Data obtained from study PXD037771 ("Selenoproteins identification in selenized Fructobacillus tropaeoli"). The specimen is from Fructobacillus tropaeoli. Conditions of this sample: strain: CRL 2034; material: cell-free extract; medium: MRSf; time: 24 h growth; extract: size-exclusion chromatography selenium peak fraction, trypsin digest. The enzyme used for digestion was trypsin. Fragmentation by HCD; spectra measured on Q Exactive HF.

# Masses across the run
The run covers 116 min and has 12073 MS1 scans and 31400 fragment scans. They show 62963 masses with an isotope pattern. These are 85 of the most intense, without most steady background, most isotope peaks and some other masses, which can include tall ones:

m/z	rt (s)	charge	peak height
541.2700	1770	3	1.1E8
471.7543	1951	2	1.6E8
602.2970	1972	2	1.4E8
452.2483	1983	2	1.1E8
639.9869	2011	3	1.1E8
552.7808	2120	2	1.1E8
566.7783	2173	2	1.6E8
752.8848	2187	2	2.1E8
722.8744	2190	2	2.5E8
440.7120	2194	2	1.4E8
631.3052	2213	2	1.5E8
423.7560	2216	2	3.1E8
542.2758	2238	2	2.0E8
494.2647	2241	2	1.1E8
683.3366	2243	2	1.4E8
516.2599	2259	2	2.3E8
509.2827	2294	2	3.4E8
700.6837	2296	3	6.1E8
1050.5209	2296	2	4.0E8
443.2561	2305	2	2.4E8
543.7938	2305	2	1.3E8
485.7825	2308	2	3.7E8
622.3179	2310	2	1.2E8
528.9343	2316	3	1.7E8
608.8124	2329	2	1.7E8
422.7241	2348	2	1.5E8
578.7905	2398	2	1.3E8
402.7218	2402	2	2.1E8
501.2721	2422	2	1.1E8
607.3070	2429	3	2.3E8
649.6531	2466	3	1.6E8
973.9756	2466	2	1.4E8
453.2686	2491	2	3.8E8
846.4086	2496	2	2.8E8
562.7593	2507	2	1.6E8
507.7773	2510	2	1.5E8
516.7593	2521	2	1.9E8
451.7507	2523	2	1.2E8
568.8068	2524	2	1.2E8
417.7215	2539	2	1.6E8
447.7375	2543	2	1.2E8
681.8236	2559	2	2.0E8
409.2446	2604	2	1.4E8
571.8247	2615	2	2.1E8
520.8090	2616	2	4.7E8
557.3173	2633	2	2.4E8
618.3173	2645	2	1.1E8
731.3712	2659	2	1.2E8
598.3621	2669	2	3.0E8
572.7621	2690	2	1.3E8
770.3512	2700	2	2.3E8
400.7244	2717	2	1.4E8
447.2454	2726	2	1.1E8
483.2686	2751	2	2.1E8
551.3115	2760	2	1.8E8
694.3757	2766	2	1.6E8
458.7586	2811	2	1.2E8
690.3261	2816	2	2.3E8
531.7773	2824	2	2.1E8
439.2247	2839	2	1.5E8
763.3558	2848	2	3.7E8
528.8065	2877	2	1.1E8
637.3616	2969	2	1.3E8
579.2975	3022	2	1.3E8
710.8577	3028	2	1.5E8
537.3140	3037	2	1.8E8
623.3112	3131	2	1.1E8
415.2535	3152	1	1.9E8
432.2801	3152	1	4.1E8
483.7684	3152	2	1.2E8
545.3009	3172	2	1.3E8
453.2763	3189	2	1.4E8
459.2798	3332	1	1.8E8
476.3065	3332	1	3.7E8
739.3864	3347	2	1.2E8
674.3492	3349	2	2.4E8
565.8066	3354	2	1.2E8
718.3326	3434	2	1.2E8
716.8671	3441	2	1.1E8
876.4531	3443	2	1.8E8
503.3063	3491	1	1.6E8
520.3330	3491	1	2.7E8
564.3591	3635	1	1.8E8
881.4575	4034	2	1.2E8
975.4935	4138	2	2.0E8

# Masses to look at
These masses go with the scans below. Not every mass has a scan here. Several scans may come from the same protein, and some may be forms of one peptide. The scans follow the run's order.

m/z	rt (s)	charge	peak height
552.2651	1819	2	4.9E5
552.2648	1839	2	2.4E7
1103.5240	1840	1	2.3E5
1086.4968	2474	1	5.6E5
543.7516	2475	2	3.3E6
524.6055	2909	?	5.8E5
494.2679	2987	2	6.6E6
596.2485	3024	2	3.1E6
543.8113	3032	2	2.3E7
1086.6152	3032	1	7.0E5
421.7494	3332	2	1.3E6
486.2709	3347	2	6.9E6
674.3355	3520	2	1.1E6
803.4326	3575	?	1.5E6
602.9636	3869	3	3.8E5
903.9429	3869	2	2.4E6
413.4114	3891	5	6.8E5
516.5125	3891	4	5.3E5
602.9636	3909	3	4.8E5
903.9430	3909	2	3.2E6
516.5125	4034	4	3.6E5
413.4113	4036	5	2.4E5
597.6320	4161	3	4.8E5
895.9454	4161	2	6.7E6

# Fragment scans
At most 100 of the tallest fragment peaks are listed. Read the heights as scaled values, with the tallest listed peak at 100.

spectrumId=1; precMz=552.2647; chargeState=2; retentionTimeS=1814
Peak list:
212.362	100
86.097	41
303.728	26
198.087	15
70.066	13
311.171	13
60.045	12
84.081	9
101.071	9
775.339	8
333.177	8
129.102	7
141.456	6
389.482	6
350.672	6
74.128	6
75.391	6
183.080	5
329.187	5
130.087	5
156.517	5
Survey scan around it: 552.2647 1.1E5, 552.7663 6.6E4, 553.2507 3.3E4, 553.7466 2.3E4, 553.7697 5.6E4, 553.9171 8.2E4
Assignments: 60.045: immonium S; 70.066: immonium P; 84.081: immonium K-NH3; 86.097: immonium L/I; 101.071: a1; 129.102: y1-H2O; 130.087: y1-NH3; 198.087: b2-H2O; 311.171: b3-H2O; 329.187: b3; 333.177: y3; 775.339: y7
Top hit: QSIPTEDGEK (tentative)
Source protein: Fructokinase (FTRO_0070900, A0A3F3H2T3), if the peptide is right

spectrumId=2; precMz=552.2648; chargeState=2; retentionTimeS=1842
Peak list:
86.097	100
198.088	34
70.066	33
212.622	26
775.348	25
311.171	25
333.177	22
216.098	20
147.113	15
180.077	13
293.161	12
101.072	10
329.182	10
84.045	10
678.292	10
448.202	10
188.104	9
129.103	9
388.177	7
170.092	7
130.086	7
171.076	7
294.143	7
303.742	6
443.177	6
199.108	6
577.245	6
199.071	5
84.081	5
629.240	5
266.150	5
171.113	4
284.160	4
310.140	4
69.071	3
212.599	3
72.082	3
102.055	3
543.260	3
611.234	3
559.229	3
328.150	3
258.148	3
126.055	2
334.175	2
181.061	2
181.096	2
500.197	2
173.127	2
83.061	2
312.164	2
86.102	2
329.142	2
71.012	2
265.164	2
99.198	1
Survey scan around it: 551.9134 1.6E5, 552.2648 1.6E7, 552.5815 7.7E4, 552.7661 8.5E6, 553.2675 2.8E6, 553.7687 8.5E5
Assignments: 70.066: immonium P; 84.045: immonium E-H2O; 84.081: immonium K-NH3; 86.097: immonium L/I; 101.072: a1; 102.055: immonium E; 129.103: y1-H2O; 130.086: y1-NH3; 147.113: y1; 171.113: int. PT-CO; 181.096: int. PT-H2O; 188.104: a2; 198.088: b2-H2O; 199.071: b2-NH3; 199.108: int. PT; 216.098: b2; 258.148: y2-H2O; 310.140: int. PTE-H2O; 311.171: b3-H2O; 328.150: int. PTE; 329.182: b3; 333.177: y3; 388.177: y7++; 443.177: int. PTED; 448.202: y4; 500.197: int. PTEDG; 543.260: precursor-H2O++; 577.245: y5; 629.240: int. PTEDGE; 678.292: y6; 775.348: y7
Top hit: QSIPTEDGEK (confident)
Source protein: Fructokinase (FTRO_0070900, A0A3F3H2T3)

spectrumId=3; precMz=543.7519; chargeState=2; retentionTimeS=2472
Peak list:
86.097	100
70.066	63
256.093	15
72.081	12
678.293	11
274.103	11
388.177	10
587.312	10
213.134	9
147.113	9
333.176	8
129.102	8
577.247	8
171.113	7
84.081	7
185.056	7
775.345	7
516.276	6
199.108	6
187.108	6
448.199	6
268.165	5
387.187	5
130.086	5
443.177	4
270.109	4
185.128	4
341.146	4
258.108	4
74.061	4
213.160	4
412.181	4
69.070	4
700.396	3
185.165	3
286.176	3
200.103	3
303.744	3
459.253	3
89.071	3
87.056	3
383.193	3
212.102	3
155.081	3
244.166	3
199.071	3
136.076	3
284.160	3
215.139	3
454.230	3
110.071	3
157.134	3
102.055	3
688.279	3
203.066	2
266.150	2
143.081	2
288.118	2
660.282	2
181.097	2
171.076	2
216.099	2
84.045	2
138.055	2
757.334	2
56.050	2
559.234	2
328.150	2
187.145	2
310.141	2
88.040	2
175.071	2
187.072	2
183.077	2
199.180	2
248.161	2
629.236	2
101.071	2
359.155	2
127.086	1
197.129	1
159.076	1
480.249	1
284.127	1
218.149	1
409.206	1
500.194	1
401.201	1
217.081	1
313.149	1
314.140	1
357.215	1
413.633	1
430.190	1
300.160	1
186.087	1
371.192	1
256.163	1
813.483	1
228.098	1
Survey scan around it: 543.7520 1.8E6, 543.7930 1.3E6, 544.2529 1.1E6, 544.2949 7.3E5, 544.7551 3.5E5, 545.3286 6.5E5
Against scan 2, this peptide measures about 17.03 Da lighter. Recurring here: that scan's y1, y3, y4, y5, y6, y7 and y7++. Shifted by that mass: that scan's b2 to 199.071.
Assignments: 70.066: immonium P; 74.061: immonium T; 84.045: a1; 84.081: immonium K-NH3; 86.097: immonium L/I; 88.040: immonium D; 101.071: immonium Q; 102.055: immonium E; 129.102: y1-H2O; 130.086: y1-NH3; 147.113: y1; 159.076: int. GE-CO; 171.076: a2; 171.113: int. PT-CO; 181.097: int. PT-H2O; 187.072: int. GE; 199.071: b2; 199.108: int. PT; 284.160: a3; 310.141: int. PTE-H2O; 328.150: int. PTE; 333.176: y3; 388.177: y7++; 409.206: b4; 430.190: y4-H2O; 443.177: int. PTED; 448.199: y4; 500.194: int. PTEDG; 559.234: y5-H2O; 577.247: y5; 629.236: int. PTEDGE; 660.282: y6-H2O; 678.293: y6; 757.334: y7-H2O; 775.345: y7
Top hit: (pyro)-QSIPTEDGEK (confident)
Source protein: Fructokinase (FTRO_0070900, A0A3F3H2T3)

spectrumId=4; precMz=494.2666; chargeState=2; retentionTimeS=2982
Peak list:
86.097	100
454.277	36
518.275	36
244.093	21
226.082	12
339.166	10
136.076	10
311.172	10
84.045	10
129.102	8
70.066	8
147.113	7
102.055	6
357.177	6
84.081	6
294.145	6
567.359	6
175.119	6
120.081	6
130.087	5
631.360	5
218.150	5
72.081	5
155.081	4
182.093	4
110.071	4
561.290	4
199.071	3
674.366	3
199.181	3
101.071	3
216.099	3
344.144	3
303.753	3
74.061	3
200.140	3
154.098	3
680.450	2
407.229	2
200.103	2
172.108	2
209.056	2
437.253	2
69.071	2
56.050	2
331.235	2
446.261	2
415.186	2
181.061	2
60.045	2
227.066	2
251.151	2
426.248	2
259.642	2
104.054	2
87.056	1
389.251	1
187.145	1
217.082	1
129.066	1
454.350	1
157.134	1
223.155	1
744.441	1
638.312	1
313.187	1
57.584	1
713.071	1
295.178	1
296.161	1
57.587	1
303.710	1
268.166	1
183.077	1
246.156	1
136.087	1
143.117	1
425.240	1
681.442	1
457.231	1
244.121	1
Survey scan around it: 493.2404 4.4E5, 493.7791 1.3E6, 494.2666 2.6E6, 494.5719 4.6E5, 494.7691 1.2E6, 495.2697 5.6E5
Assignments: 70.066: immonium P; 72.081: immonium V; 84.045: immonium E-H2O; 86.097: immonium L/I; 87.056: immonium N; 102.055: a1; 104.054: immonium M; 175.119: y1; 216.099: a2; 226.082: b2-H2O; 227.066: b2-NH3; 244.093: b2; 259.642: y4++; 339.166: b3-H2O; 357.177: b3; 454.277: y4-CH4SO; 518.275: y4; 567.359: y5-CH4SO; 631.360: y5; 744.441: y6
Top hit: ENLLPM(ox)VR (fairly confident)
Source protein: Fructokinase (FTRO_0070900, A0A3F3H2T3)
Probably co-isolated: QAIIDDLAK (2+), giving 147.113: y1; 200.103: b2; 218.150: y2; 313.187: b3; 331.235: y3; 446.261: y4; 561.290: y5

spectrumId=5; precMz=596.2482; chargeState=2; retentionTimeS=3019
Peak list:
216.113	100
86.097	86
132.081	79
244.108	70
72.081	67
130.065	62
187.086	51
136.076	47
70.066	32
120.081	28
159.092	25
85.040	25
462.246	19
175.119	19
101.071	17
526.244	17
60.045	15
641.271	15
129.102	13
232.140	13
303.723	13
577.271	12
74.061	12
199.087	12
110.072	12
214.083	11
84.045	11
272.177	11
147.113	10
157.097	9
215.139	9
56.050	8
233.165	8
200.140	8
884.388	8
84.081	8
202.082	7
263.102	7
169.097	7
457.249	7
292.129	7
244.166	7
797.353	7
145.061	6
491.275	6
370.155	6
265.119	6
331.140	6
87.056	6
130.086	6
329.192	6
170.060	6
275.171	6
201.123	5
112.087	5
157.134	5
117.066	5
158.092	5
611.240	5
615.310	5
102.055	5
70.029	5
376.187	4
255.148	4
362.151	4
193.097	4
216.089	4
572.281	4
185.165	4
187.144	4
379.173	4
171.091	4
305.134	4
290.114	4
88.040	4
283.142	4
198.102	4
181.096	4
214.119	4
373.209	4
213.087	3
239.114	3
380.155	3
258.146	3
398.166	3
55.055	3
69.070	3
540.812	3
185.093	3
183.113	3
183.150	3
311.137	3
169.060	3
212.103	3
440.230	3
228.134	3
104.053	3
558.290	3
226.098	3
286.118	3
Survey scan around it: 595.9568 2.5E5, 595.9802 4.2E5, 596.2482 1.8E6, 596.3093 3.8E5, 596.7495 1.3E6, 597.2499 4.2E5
Assignments: 60.045: immonium S; 88.040: immonium D; 104.053: immonium M; 112.087: immonium R-NH3; 120.081: immonium F; 136.076: immonium Y; 158.092: y1-NH3; 159.092: immonium W; 175.119: y1; 216.113: a2; 226.098: b2-H2O; 232.140: y2; 244.108: b2; 331.140: b3; 362.151: y3-NH3; 370.155: b4-H2O; 379.173: y3; 462.246: y4-CH4SO; 526.244: y4; 577.271: y5-CH4SO; 641.271: y5; 797.353: y7-CH4SO; 884.388: y8-CH4SO
Top hit: GWSGYDFM(ox)GR (confident)
Source protein: Fructokinase (FTRO_0070900, A0A3F3H2T3)
Probably co-isolated: FDLVTGPADGAK (2+), giving 147.113: y1; 263.102: b2; 275.171: y3; 376.187: b3; 558.290: y6; 615.310: y7

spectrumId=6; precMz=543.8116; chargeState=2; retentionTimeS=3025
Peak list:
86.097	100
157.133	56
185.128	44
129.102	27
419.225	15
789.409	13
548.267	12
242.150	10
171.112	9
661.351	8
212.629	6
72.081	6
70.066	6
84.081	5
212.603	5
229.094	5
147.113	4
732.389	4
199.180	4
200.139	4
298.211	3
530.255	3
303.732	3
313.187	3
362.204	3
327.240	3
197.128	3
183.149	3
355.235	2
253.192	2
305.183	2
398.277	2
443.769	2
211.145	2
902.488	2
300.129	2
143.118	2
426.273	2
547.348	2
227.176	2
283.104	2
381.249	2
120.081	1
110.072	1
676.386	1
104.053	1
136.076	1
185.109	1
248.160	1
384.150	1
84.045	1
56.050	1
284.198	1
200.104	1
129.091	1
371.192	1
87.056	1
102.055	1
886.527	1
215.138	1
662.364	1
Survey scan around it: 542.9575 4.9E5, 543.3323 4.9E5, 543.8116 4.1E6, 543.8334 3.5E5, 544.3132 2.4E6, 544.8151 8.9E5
Assignments: 84.045: immonium E-H2O; 84.081: immonium K-NH3; 86.097: immonium L/I; 102.055: immonium E; 129.102: y1-H2O; 143.118: int. LG-CO; 147.113: y1; 157.133: a2; 171.112: int. LG; 185.128: b2; 199.180: int. LL-CO; 227.176: int. LL; 242.150: int. LGA; 248.160: y2; 284.198: int. LLG; 298.211: b3; 305.183: y3; 327.240: a4; 355.235: b4; 362.204: y4; 371.192: int. GAIE; 398.277: a5; 419.225: y5; 426.273: b5; 530.255: y6-H2O; 548.267: y6; 661.351: y7; 732.389: y8; 789.409: y9; 902.488: y10
Top hit: ALLGAIEGGGTK (confident)
Source protein: Fructokinase (FTRO_0070900, A0A3F3H2T3)

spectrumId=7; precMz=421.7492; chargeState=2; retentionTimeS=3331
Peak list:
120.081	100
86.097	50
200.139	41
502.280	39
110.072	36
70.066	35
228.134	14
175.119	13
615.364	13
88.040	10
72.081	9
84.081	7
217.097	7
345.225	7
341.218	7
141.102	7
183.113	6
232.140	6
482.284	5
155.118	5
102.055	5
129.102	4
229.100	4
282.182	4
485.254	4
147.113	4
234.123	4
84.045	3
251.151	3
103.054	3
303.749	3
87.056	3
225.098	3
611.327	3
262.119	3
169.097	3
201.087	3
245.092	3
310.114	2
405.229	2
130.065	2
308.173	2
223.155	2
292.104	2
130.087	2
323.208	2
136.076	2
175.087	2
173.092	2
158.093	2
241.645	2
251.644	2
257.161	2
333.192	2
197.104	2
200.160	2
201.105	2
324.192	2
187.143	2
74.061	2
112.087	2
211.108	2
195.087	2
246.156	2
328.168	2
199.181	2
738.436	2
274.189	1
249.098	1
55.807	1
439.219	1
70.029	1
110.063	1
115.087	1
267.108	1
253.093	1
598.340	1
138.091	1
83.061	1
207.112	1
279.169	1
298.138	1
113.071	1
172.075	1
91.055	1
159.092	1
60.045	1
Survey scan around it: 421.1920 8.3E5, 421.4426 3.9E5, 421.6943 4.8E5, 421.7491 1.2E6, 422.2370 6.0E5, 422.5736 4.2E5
Assignments: 70.066: immonium P; 72.081: immonium V; 86.097: immonium L/I; 87.056: a1; 112.087: immonium R-NH3; 158.093: y1-NH3; 175.119: y1; 200.139: a2; 201.105: int. PM-CO; 211.108: b2-NH3; 228.134: b2; 229.100: int. PM; 251.644: y4++; 257.161: y2-NH3; 274.189: y2; 323.208: b3-H2O; 324.192: b3-NH3; 328.168: int. PMV; 341.218: b3; 405.229: y3; 485.254: y4-NH3; 502.280: y4; 598.340: y5-NH3; 615.364: y5
Top hit: NLLPMVR (confident)
Source protein: Fructokinase (FTRO_0070900, A0A3F3H2T3)

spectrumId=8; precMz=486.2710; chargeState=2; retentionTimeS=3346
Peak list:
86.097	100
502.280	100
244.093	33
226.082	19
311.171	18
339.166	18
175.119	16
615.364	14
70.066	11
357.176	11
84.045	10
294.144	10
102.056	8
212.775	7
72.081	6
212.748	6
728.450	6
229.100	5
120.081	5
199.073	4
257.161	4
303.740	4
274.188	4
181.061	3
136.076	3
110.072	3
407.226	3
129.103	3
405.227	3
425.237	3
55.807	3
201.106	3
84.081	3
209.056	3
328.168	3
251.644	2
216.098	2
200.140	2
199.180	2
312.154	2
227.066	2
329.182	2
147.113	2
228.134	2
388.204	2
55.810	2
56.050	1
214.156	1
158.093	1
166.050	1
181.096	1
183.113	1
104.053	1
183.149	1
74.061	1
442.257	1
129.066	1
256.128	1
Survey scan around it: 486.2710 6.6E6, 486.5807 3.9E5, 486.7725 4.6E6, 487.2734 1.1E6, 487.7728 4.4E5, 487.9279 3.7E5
Against scan 4, the neutral mass is about 15.99 Da lighter. Recurring here: that scan's b2, b3 and y1. Moved by the same mass, divided by the ion's charge: scan 4's y4 to 502.280, y4++ to 251.644, y5 to 615.364, y6 to 728.450.
Assignments: 70.066: immonium P; 72.081: immonium V; 84.045: immonium E-H2O; 86.097: immonium L/I; 102.056: a1; 104.053: immonium M; 158.093: y1-NH3; 175.119: y1; 200.140: int. NL-CO; 201.106: int. PM-CO; 216.098: a2; 226.082: b2-H2O; 227.066: b2-NH3; 228.134: int. NL; 229.100: int. PM; 244.093: b2; 251.644: y4++; 257.161: y2-NH3; 274.188: y2; 328.168: int. PMV; 329.182: a3; 339.166: b3-H2O; 357.176: b3; 388.204: y3-NH3; 405.227: y3; 502.280: y4; 615.364: y5; 728.450: y6
Top hit: ENLLPMVR (confident)
Source protein: Fructokinase (FTRO_0070900, A0A3F3H2T3)

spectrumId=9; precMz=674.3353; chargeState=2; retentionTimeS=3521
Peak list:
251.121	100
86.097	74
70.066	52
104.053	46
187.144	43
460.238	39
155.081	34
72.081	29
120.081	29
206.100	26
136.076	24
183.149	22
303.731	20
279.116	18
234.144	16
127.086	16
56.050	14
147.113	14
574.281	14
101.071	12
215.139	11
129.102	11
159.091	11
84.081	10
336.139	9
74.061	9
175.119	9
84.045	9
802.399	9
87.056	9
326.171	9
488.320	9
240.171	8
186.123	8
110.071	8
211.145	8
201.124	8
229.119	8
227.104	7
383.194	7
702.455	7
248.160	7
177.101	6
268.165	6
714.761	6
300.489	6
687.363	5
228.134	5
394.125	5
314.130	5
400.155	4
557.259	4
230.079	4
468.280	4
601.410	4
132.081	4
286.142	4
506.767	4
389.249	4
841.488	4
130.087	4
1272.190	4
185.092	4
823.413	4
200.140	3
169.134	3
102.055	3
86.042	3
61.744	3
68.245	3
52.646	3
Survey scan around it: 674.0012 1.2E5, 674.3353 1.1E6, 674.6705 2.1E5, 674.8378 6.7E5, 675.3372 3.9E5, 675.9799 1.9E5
Assignments: 70.066: immonium P; 84.045: immonium E-H2O; 84.081: immonium K-NH3; 86.097: immonium L/I; 87.056: immonium N; 102.055: immonium E; 104.053: immonium M; 120.081: immonium F; 127.086: int. GP-CO; 129.102: y1-H2O; 130.087: y1-NH3; 147.113: y1; 155.081: int. GP; 183.149: int. PI-CO; 200.140: int. IN-CO; 201.124: int. ID-CO; 211.145: int. PI; 227.104: int. PE; 228.134: int. IN; 229.119: int. ID; 234.144: y2; 251.121: a2; 268.165: int. GPI; 279.116: b2; 326.171: int. PID; 336.139: b3; 383.194: int. GPID; 460.238: y4; 506.767: y9++; 557.259: y5-NH3; 574.281: y5; 687.363: y6; 802.399: y7
Top hit: MFGPIDINPESK (confident)
Source protein: Fructokinase (FTRO_0070900, A0A3F3H2T3)

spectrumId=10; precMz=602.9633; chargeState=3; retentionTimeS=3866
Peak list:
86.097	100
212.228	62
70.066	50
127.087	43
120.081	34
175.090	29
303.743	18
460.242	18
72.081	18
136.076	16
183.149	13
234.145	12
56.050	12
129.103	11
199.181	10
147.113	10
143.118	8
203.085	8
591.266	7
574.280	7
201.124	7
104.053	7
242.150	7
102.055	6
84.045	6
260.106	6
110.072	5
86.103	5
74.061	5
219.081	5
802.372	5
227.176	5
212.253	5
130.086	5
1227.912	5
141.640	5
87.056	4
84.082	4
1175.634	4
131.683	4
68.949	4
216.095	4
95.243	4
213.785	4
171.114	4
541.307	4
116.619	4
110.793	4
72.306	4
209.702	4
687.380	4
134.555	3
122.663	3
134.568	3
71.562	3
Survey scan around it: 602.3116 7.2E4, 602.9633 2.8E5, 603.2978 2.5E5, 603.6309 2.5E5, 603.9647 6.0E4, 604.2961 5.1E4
Relative to scan 9, the neutral mass is about 459.21 Da heavier. The peaks in common include scan 9's y1, y2, y4 and y5.
Assignments: 70.066: immonium P; 74.061: y1++; 84.045: immonium E-H2O; 84.082: immonium K-NH3; 86.097: immonium L/I; 87.056: immonium N; 102.055: immonium E; 104.053: immonium M; 120.081: immonium F; 129.103: y1-H2O; 130.086: y1-NH3; 143.118: int. GI-CO; 147.113: y1; 171.114: int. GI; 175.090: a2; 203.085: b2; 219.081: int. AM(ox); 234.145: y2; 242.150: int. GIA; 260.106: b3; 460.242: y4; 574.280: y5; 591.266: b6
Top hit: AMGIAM(ox)FGPIDINPESK (fairly confident)
Source protein: Fructokinase (FTRO_0070900, A0A3F3H2T3)

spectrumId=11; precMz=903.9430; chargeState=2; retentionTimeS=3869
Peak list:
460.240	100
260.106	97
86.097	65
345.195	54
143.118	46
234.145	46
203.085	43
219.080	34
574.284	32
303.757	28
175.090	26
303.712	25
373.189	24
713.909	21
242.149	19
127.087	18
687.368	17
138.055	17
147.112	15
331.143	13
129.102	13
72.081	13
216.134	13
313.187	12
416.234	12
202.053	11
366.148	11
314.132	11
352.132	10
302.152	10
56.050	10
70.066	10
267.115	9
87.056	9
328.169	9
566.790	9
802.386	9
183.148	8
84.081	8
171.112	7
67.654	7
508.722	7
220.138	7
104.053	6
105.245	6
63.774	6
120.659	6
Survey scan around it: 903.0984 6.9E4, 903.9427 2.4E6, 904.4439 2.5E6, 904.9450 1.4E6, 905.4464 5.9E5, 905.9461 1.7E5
The same neutral mass as scan 10, in a different charge state and at about the same time. The peaks in common include scan 10's b2, b3, y1, y2, y4 and y5.
Assignments: 70.066: immonium P; 84.081: immonium K-NH3; 86.097: immonium L/I; 87.056: immonium N; 104.053: immonium M; 129.102: y1-H2O; 143.118: int. GI-CO; 147.112: y1; 171.112: int. GI; 175.090: a2; 203.085: b2; 216.134: y2-H2O; 219.080: int. AM(ox); 234.145: y2; 242.149: int. GIA; 260.106: b3; 302.152: int. MGI; 314.132: int. PES; 345.195: a4; 352.132: int. M(ox)FG; 366.148: int. AM(ox)F; 373.189: b4; 460.240: y4; 574.284: y5; 687.368: y6; 802.386: y7
Top hit: AMGIAM(ox)FGPIDINPESK (confident)
Source protein: Fructokinase (FTRO_0070900, A0A3F3H2T3)

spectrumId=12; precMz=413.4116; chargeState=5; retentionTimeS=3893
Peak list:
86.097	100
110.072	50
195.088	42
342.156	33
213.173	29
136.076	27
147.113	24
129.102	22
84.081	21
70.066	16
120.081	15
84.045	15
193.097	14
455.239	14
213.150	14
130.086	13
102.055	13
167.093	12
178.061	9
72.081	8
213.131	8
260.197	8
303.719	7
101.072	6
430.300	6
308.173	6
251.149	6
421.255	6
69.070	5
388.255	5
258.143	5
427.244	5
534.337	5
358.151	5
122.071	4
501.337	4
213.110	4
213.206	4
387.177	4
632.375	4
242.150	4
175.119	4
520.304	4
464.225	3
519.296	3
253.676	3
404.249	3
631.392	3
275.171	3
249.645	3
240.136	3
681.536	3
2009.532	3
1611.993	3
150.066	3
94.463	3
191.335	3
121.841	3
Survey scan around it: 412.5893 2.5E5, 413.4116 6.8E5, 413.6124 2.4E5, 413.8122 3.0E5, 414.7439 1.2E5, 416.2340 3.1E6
Assignments: 70.066: immonium P; 84.045: immonium E-H2O; 84.081: immonium K-NH3; 86.097: immonium L/I; 101.072: immonium Q; 102.055: immonium E; 110.072: immonium H; 120.081: immonium F; 129.102: y1-H2O; 130.086: y1-NH3; 136.076: immonium Y; 147.113: y1; 167.093: a2; 195.088: b2; 242.150: int. IQ; 251.149: int. HI; 258.143: y2-NH3; 275.171: y2; 342.156: b3; 358.151: int. YGH; 388.255: y3; 427.244: a4; 455.239: b4; 519.296: y4; 632.375: y5
Top hit: GHFLAGYGHPEAGHIMIQK (fairly confident)
Source protein: Fructokinase (FTRO_0070900, A0A3F3H2T3)
Probably co-isolated: GIHLLAEAGLIK (3+), giving 260.197: y2; 308.173: b3; 421.255: b4; 430.300: y4; 501.337: y5; 534.337: b5

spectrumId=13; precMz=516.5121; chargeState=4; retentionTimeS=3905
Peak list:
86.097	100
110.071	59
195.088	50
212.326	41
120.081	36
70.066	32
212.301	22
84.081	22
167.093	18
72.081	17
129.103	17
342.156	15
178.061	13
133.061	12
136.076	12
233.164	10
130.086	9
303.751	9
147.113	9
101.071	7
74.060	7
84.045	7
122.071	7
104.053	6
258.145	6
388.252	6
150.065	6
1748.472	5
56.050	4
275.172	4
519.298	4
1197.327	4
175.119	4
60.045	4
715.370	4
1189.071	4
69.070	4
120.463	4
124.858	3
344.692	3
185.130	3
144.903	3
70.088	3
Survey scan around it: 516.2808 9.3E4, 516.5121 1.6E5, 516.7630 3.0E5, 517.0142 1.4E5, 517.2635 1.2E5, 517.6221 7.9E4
Same neutral mass as scan 12, at another charge and at about the same time. Recurring here: that scan's b2, b3, y1, y2, y3 and y4.
Assignments: 70.066: immonium P; 74.060: y1++; 84.045: immonium E-H2O; 84.081: immonium K-NH3; 86.097: immonium L/I; 101.071: immonium Q; 104.053: immonium M; 110.071: immonium H; 120.081: immonium F; 129.103: y1-H2O; 130.086: y1-NH3; 136.076: immonium Y; 147.113: y1; 167.093: a2; 185.130: int. LA; 195.088: b2; 258.145: y2-NH3; 275.172: y2; 342.156: b3; 388.252: y3; 519.298: y4
Top hit: GHFLAGYGHPEAGHIMIQK (fairly confident)
Source protein: Fructokinase (FTRO_0070900, A0A3F3H2T3)

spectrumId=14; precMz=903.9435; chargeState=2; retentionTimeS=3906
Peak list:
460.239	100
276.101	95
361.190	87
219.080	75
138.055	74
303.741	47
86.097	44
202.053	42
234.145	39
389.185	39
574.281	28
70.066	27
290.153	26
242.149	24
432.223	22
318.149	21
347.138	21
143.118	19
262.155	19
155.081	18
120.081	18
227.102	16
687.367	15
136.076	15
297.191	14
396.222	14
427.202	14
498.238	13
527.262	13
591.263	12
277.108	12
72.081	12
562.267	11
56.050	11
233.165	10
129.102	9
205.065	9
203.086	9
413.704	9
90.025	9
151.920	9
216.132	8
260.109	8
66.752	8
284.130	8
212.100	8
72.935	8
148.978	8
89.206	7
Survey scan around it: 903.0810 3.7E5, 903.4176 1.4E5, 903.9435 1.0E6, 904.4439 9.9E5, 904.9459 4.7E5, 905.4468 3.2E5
The same precursor as scan 11. A modification may sit on another residue here, which would move the fragments between the two sites. Recurring here: that scan's y2, y4, y5 and y6.
Assignments: 70.066: immonium P; 86.097: immonium L/I; 120.081: immonium F; 129.102: y1-H2O; 155.081: b2-CH4SO; 203.086: int. AM; 205.065: int. M(ox)G; 216.132: y2-H2O; 219.080: b2; 227.102: int. PE; 234.145: y2; 242.149: int. GIA; 276.101: b3; 318.149: int. M(ox)GI; 361.190: a4; 389.185: b4; 396.222: b5-CH4SO; 460.239: y4; 527.262: b6-CH4SO; 574.281: y5; 591.263: b6; 687.367: y6
Top hit: AM(ox)GIAMFGPIDINPESK (confident)
Source protein: Fructokinase (FTRO_0070900, A0A3F3H2T3)

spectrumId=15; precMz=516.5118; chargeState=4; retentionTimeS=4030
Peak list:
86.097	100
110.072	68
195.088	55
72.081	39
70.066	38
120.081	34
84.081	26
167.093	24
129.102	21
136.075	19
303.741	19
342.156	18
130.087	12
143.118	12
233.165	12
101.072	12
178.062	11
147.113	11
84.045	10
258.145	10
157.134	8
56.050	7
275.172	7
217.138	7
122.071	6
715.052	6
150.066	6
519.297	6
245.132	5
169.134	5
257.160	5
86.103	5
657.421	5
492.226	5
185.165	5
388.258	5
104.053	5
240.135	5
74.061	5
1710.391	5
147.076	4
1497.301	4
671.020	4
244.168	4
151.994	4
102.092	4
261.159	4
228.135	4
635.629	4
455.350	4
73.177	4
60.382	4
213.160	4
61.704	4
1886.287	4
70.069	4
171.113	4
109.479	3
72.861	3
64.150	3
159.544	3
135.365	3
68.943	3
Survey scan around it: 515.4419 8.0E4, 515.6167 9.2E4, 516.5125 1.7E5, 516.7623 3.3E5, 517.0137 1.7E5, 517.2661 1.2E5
The same precursor as scan 13, but 2 min later. Shared peaks include scan 13's b2, b3, y1, y1++, y2, y3 and y4.
Assignments: 70.066: immonium P; 74.061: y1++; 84.045: immonium E-H2O; 84.081: immonium K-NH3; 86.097: immonium L/I; 101.072: immonium Q; 104.053: immonium M; 110.072: immonium H; 120.081: immonium F; 129.102: y1-H2O; 130.087: y1-NH3; 136.075: immonium Y; 147.113: y1; 167.093: a2; 195.088: b2; 217.138: int. IM-CO; 233.165: int. FL-CO; 245.132: int. IM; 257.160: y2-H2O; 258.145: y2-NH3; 261.159: int. FL; 275.172: y2; 342.156: b3; 388.258: y3; 519.297: y4
Top hit: GHFLAGYGHPEAGHIMIQK (fairly confident)
Source protein: Fructokinase (FTRO_0070900, A0A3F3H2T3)

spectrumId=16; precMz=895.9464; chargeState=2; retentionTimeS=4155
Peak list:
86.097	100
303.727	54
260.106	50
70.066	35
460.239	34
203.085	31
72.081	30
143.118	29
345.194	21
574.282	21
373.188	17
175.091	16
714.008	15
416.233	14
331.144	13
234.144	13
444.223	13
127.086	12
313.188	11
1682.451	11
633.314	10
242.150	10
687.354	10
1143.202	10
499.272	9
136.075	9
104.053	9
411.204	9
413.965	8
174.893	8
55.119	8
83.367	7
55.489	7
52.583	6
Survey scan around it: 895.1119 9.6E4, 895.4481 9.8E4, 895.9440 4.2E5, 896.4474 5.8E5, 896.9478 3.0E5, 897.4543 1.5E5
Compared with scan 10, this peptide measures about 15.99 Da lighter. The peaks in common include that scan's b2, b3, y2, y4 and y5.
Assignments: 70.066: immonium P; 86.097: immonium L/I; 104.053: immonium M; 175.091: a2; 203.085: b2; 234.144: y2; 242.150: int. GIA; 260.106: b3; 345.194: a4; 373.188: b4; 416.233: a5; 444.223: b5; 460.239: y4; 574.282: y5; 687.354: y6
Top hit: AMGIAMFGPIDINPESK (confident)
Source protein: Fructokinase (FTRO_0070900, A0A3F3H2T3)

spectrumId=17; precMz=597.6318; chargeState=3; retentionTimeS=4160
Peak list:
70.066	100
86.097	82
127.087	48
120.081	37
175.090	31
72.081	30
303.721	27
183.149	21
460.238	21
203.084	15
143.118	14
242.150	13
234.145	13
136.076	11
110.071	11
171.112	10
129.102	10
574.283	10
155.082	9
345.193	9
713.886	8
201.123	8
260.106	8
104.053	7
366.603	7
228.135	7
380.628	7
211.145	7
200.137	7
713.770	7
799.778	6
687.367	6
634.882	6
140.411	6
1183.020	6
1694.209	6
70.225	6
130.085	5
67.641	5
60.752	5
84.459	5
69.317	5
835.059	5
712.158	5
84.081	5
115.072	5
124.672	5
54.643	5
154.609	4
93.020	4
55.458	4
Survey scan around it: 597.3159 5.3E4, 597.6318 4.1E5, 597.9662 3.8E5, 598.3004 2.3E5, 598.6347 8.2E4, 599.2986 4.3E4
Same neutral mass as scan 16, at another charge and at about the same time. The peaks in common include scan 16's b2, b3, y2, y4, y5 and y6.
Assignments: 70.066: immonium P; 84.081: immonium K-NH3; 86.097: immonium L/I; 104.053: immonium M; 120.081: immonium F; 127.087: int. GP-CO; 129.102: y1-H2O; 130.085: y1-NH3; 143.118: int. GI-CO; 155.082: int. GP; 171.112: int. GI; 175.090: a2; 183.149: int. PI-CO; 200.137: int. IN-CO; 203.084: b2; 211.145: int. PI; 228.135: int. IN; 234.145: y2; 242.150: int. GIA; 260.106: b3; 460.238: y4; 574.283: y5; 687.367: y6
Top hit: AMGIAMFGPIDINPESK (fairly confident)
Source protein: Fructokinase (FTRO_0070900, A0A3F3H2T3)

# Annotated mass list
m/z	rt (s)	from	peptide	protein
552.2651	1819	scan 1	QSIPTEDGEK (uncertain)	Fructokinase (A0A3F3H2T3), if the peptide is right
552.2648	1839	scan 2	QSIPTEDGEK	Fructokinase (A0A3F3H2T3)
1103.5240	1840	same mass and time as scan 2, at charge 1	QSIPTEDGEK	Fructokinase (A0A3F3H2T3)
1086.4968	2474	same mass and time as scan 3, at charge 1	(pyro)-QSIPTEDGEK	Fructokinase (A0A3F3H2T3)
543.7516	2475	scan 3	(pyro)-QSIPTEDGEK	Fructokinase (A0A3F3H2T3)
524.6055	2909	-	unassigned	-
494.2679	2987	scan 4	ENLLPM(ox)VR	Fructokinase (A0A3F3H2T3)
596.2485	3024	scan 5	GWSGYDFM(ox)GR	Fructokinase (A0A3F3H2T3)
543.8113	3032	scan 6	ALLGAIEGGGTK	Fructokinase (A0A3F3H2T3)
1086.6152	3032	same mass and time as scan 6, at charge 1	ALLGAIEGGGTK	Fructokinase (A0A3F3H2T3)
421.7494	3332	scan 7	NLLPMVR	Fructokinase (A0A3F3H2T3)
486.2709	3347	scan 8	ENLLPMVR	Fructokinase (A0A3F3H2T3)
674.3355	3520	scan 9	MFGPIDINPESK	Fructokinase (A0A3F3H2T3)
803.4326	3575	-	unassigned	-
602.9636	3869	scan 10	AMGIAM(ox)FGPIDINPESK	Fructokinase (A0A3F3H2T3)
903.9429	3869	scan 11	AMGIAM(ox)FGPIDINPESK	Fructokinase (A0A3F3H2T3)
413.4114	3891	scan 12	GHFLAGYGHPEAGHIMIQK	Fructokinase (A0A3F3H2T3)
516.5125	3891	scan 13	GHFLAGYGHPEAGHIMIQK	Fructokinase (A0A3F3H2T3)
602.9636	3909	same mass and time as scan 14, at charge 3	AM(ox)GIAMFGPIDINPESK	Fructokinase (A0A3F3H2T3)
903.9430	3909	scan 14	AM(ox)GIAMFGPIDINPESK	Fructokinase (A0A3F3H2T3)
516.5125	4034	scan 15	GHFLAGYGHPEAGHIMIQK	Fructokinase (A0A3F3H2T3)
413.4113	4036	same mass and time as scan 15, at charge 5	GHFLAGYGHPEAGHIMIQK	Fructokinase (A0A3F3H2T3)
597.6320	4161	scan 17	AMGIAMFGPIDINPESK	Fructokinase (A0A3F3H2T3)
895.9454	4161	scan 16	AMGIAMFGPIDINPESK	Fructokinase (A0A3F3H2T3)

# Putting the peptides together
- Scans 2, 3, 4, 5, 6, 7, 8, 9, 10, 11, 12, 13, 14, 15, 16 and 17: 8 peptides of Fructokinase (FTRO_0070900, A0A3F3H2T3). These scans cover residues 2-13, 29-38, 55-71, 83-92, 143-161 and 239-246 of its 292 residues. Scan 1 may belong here too.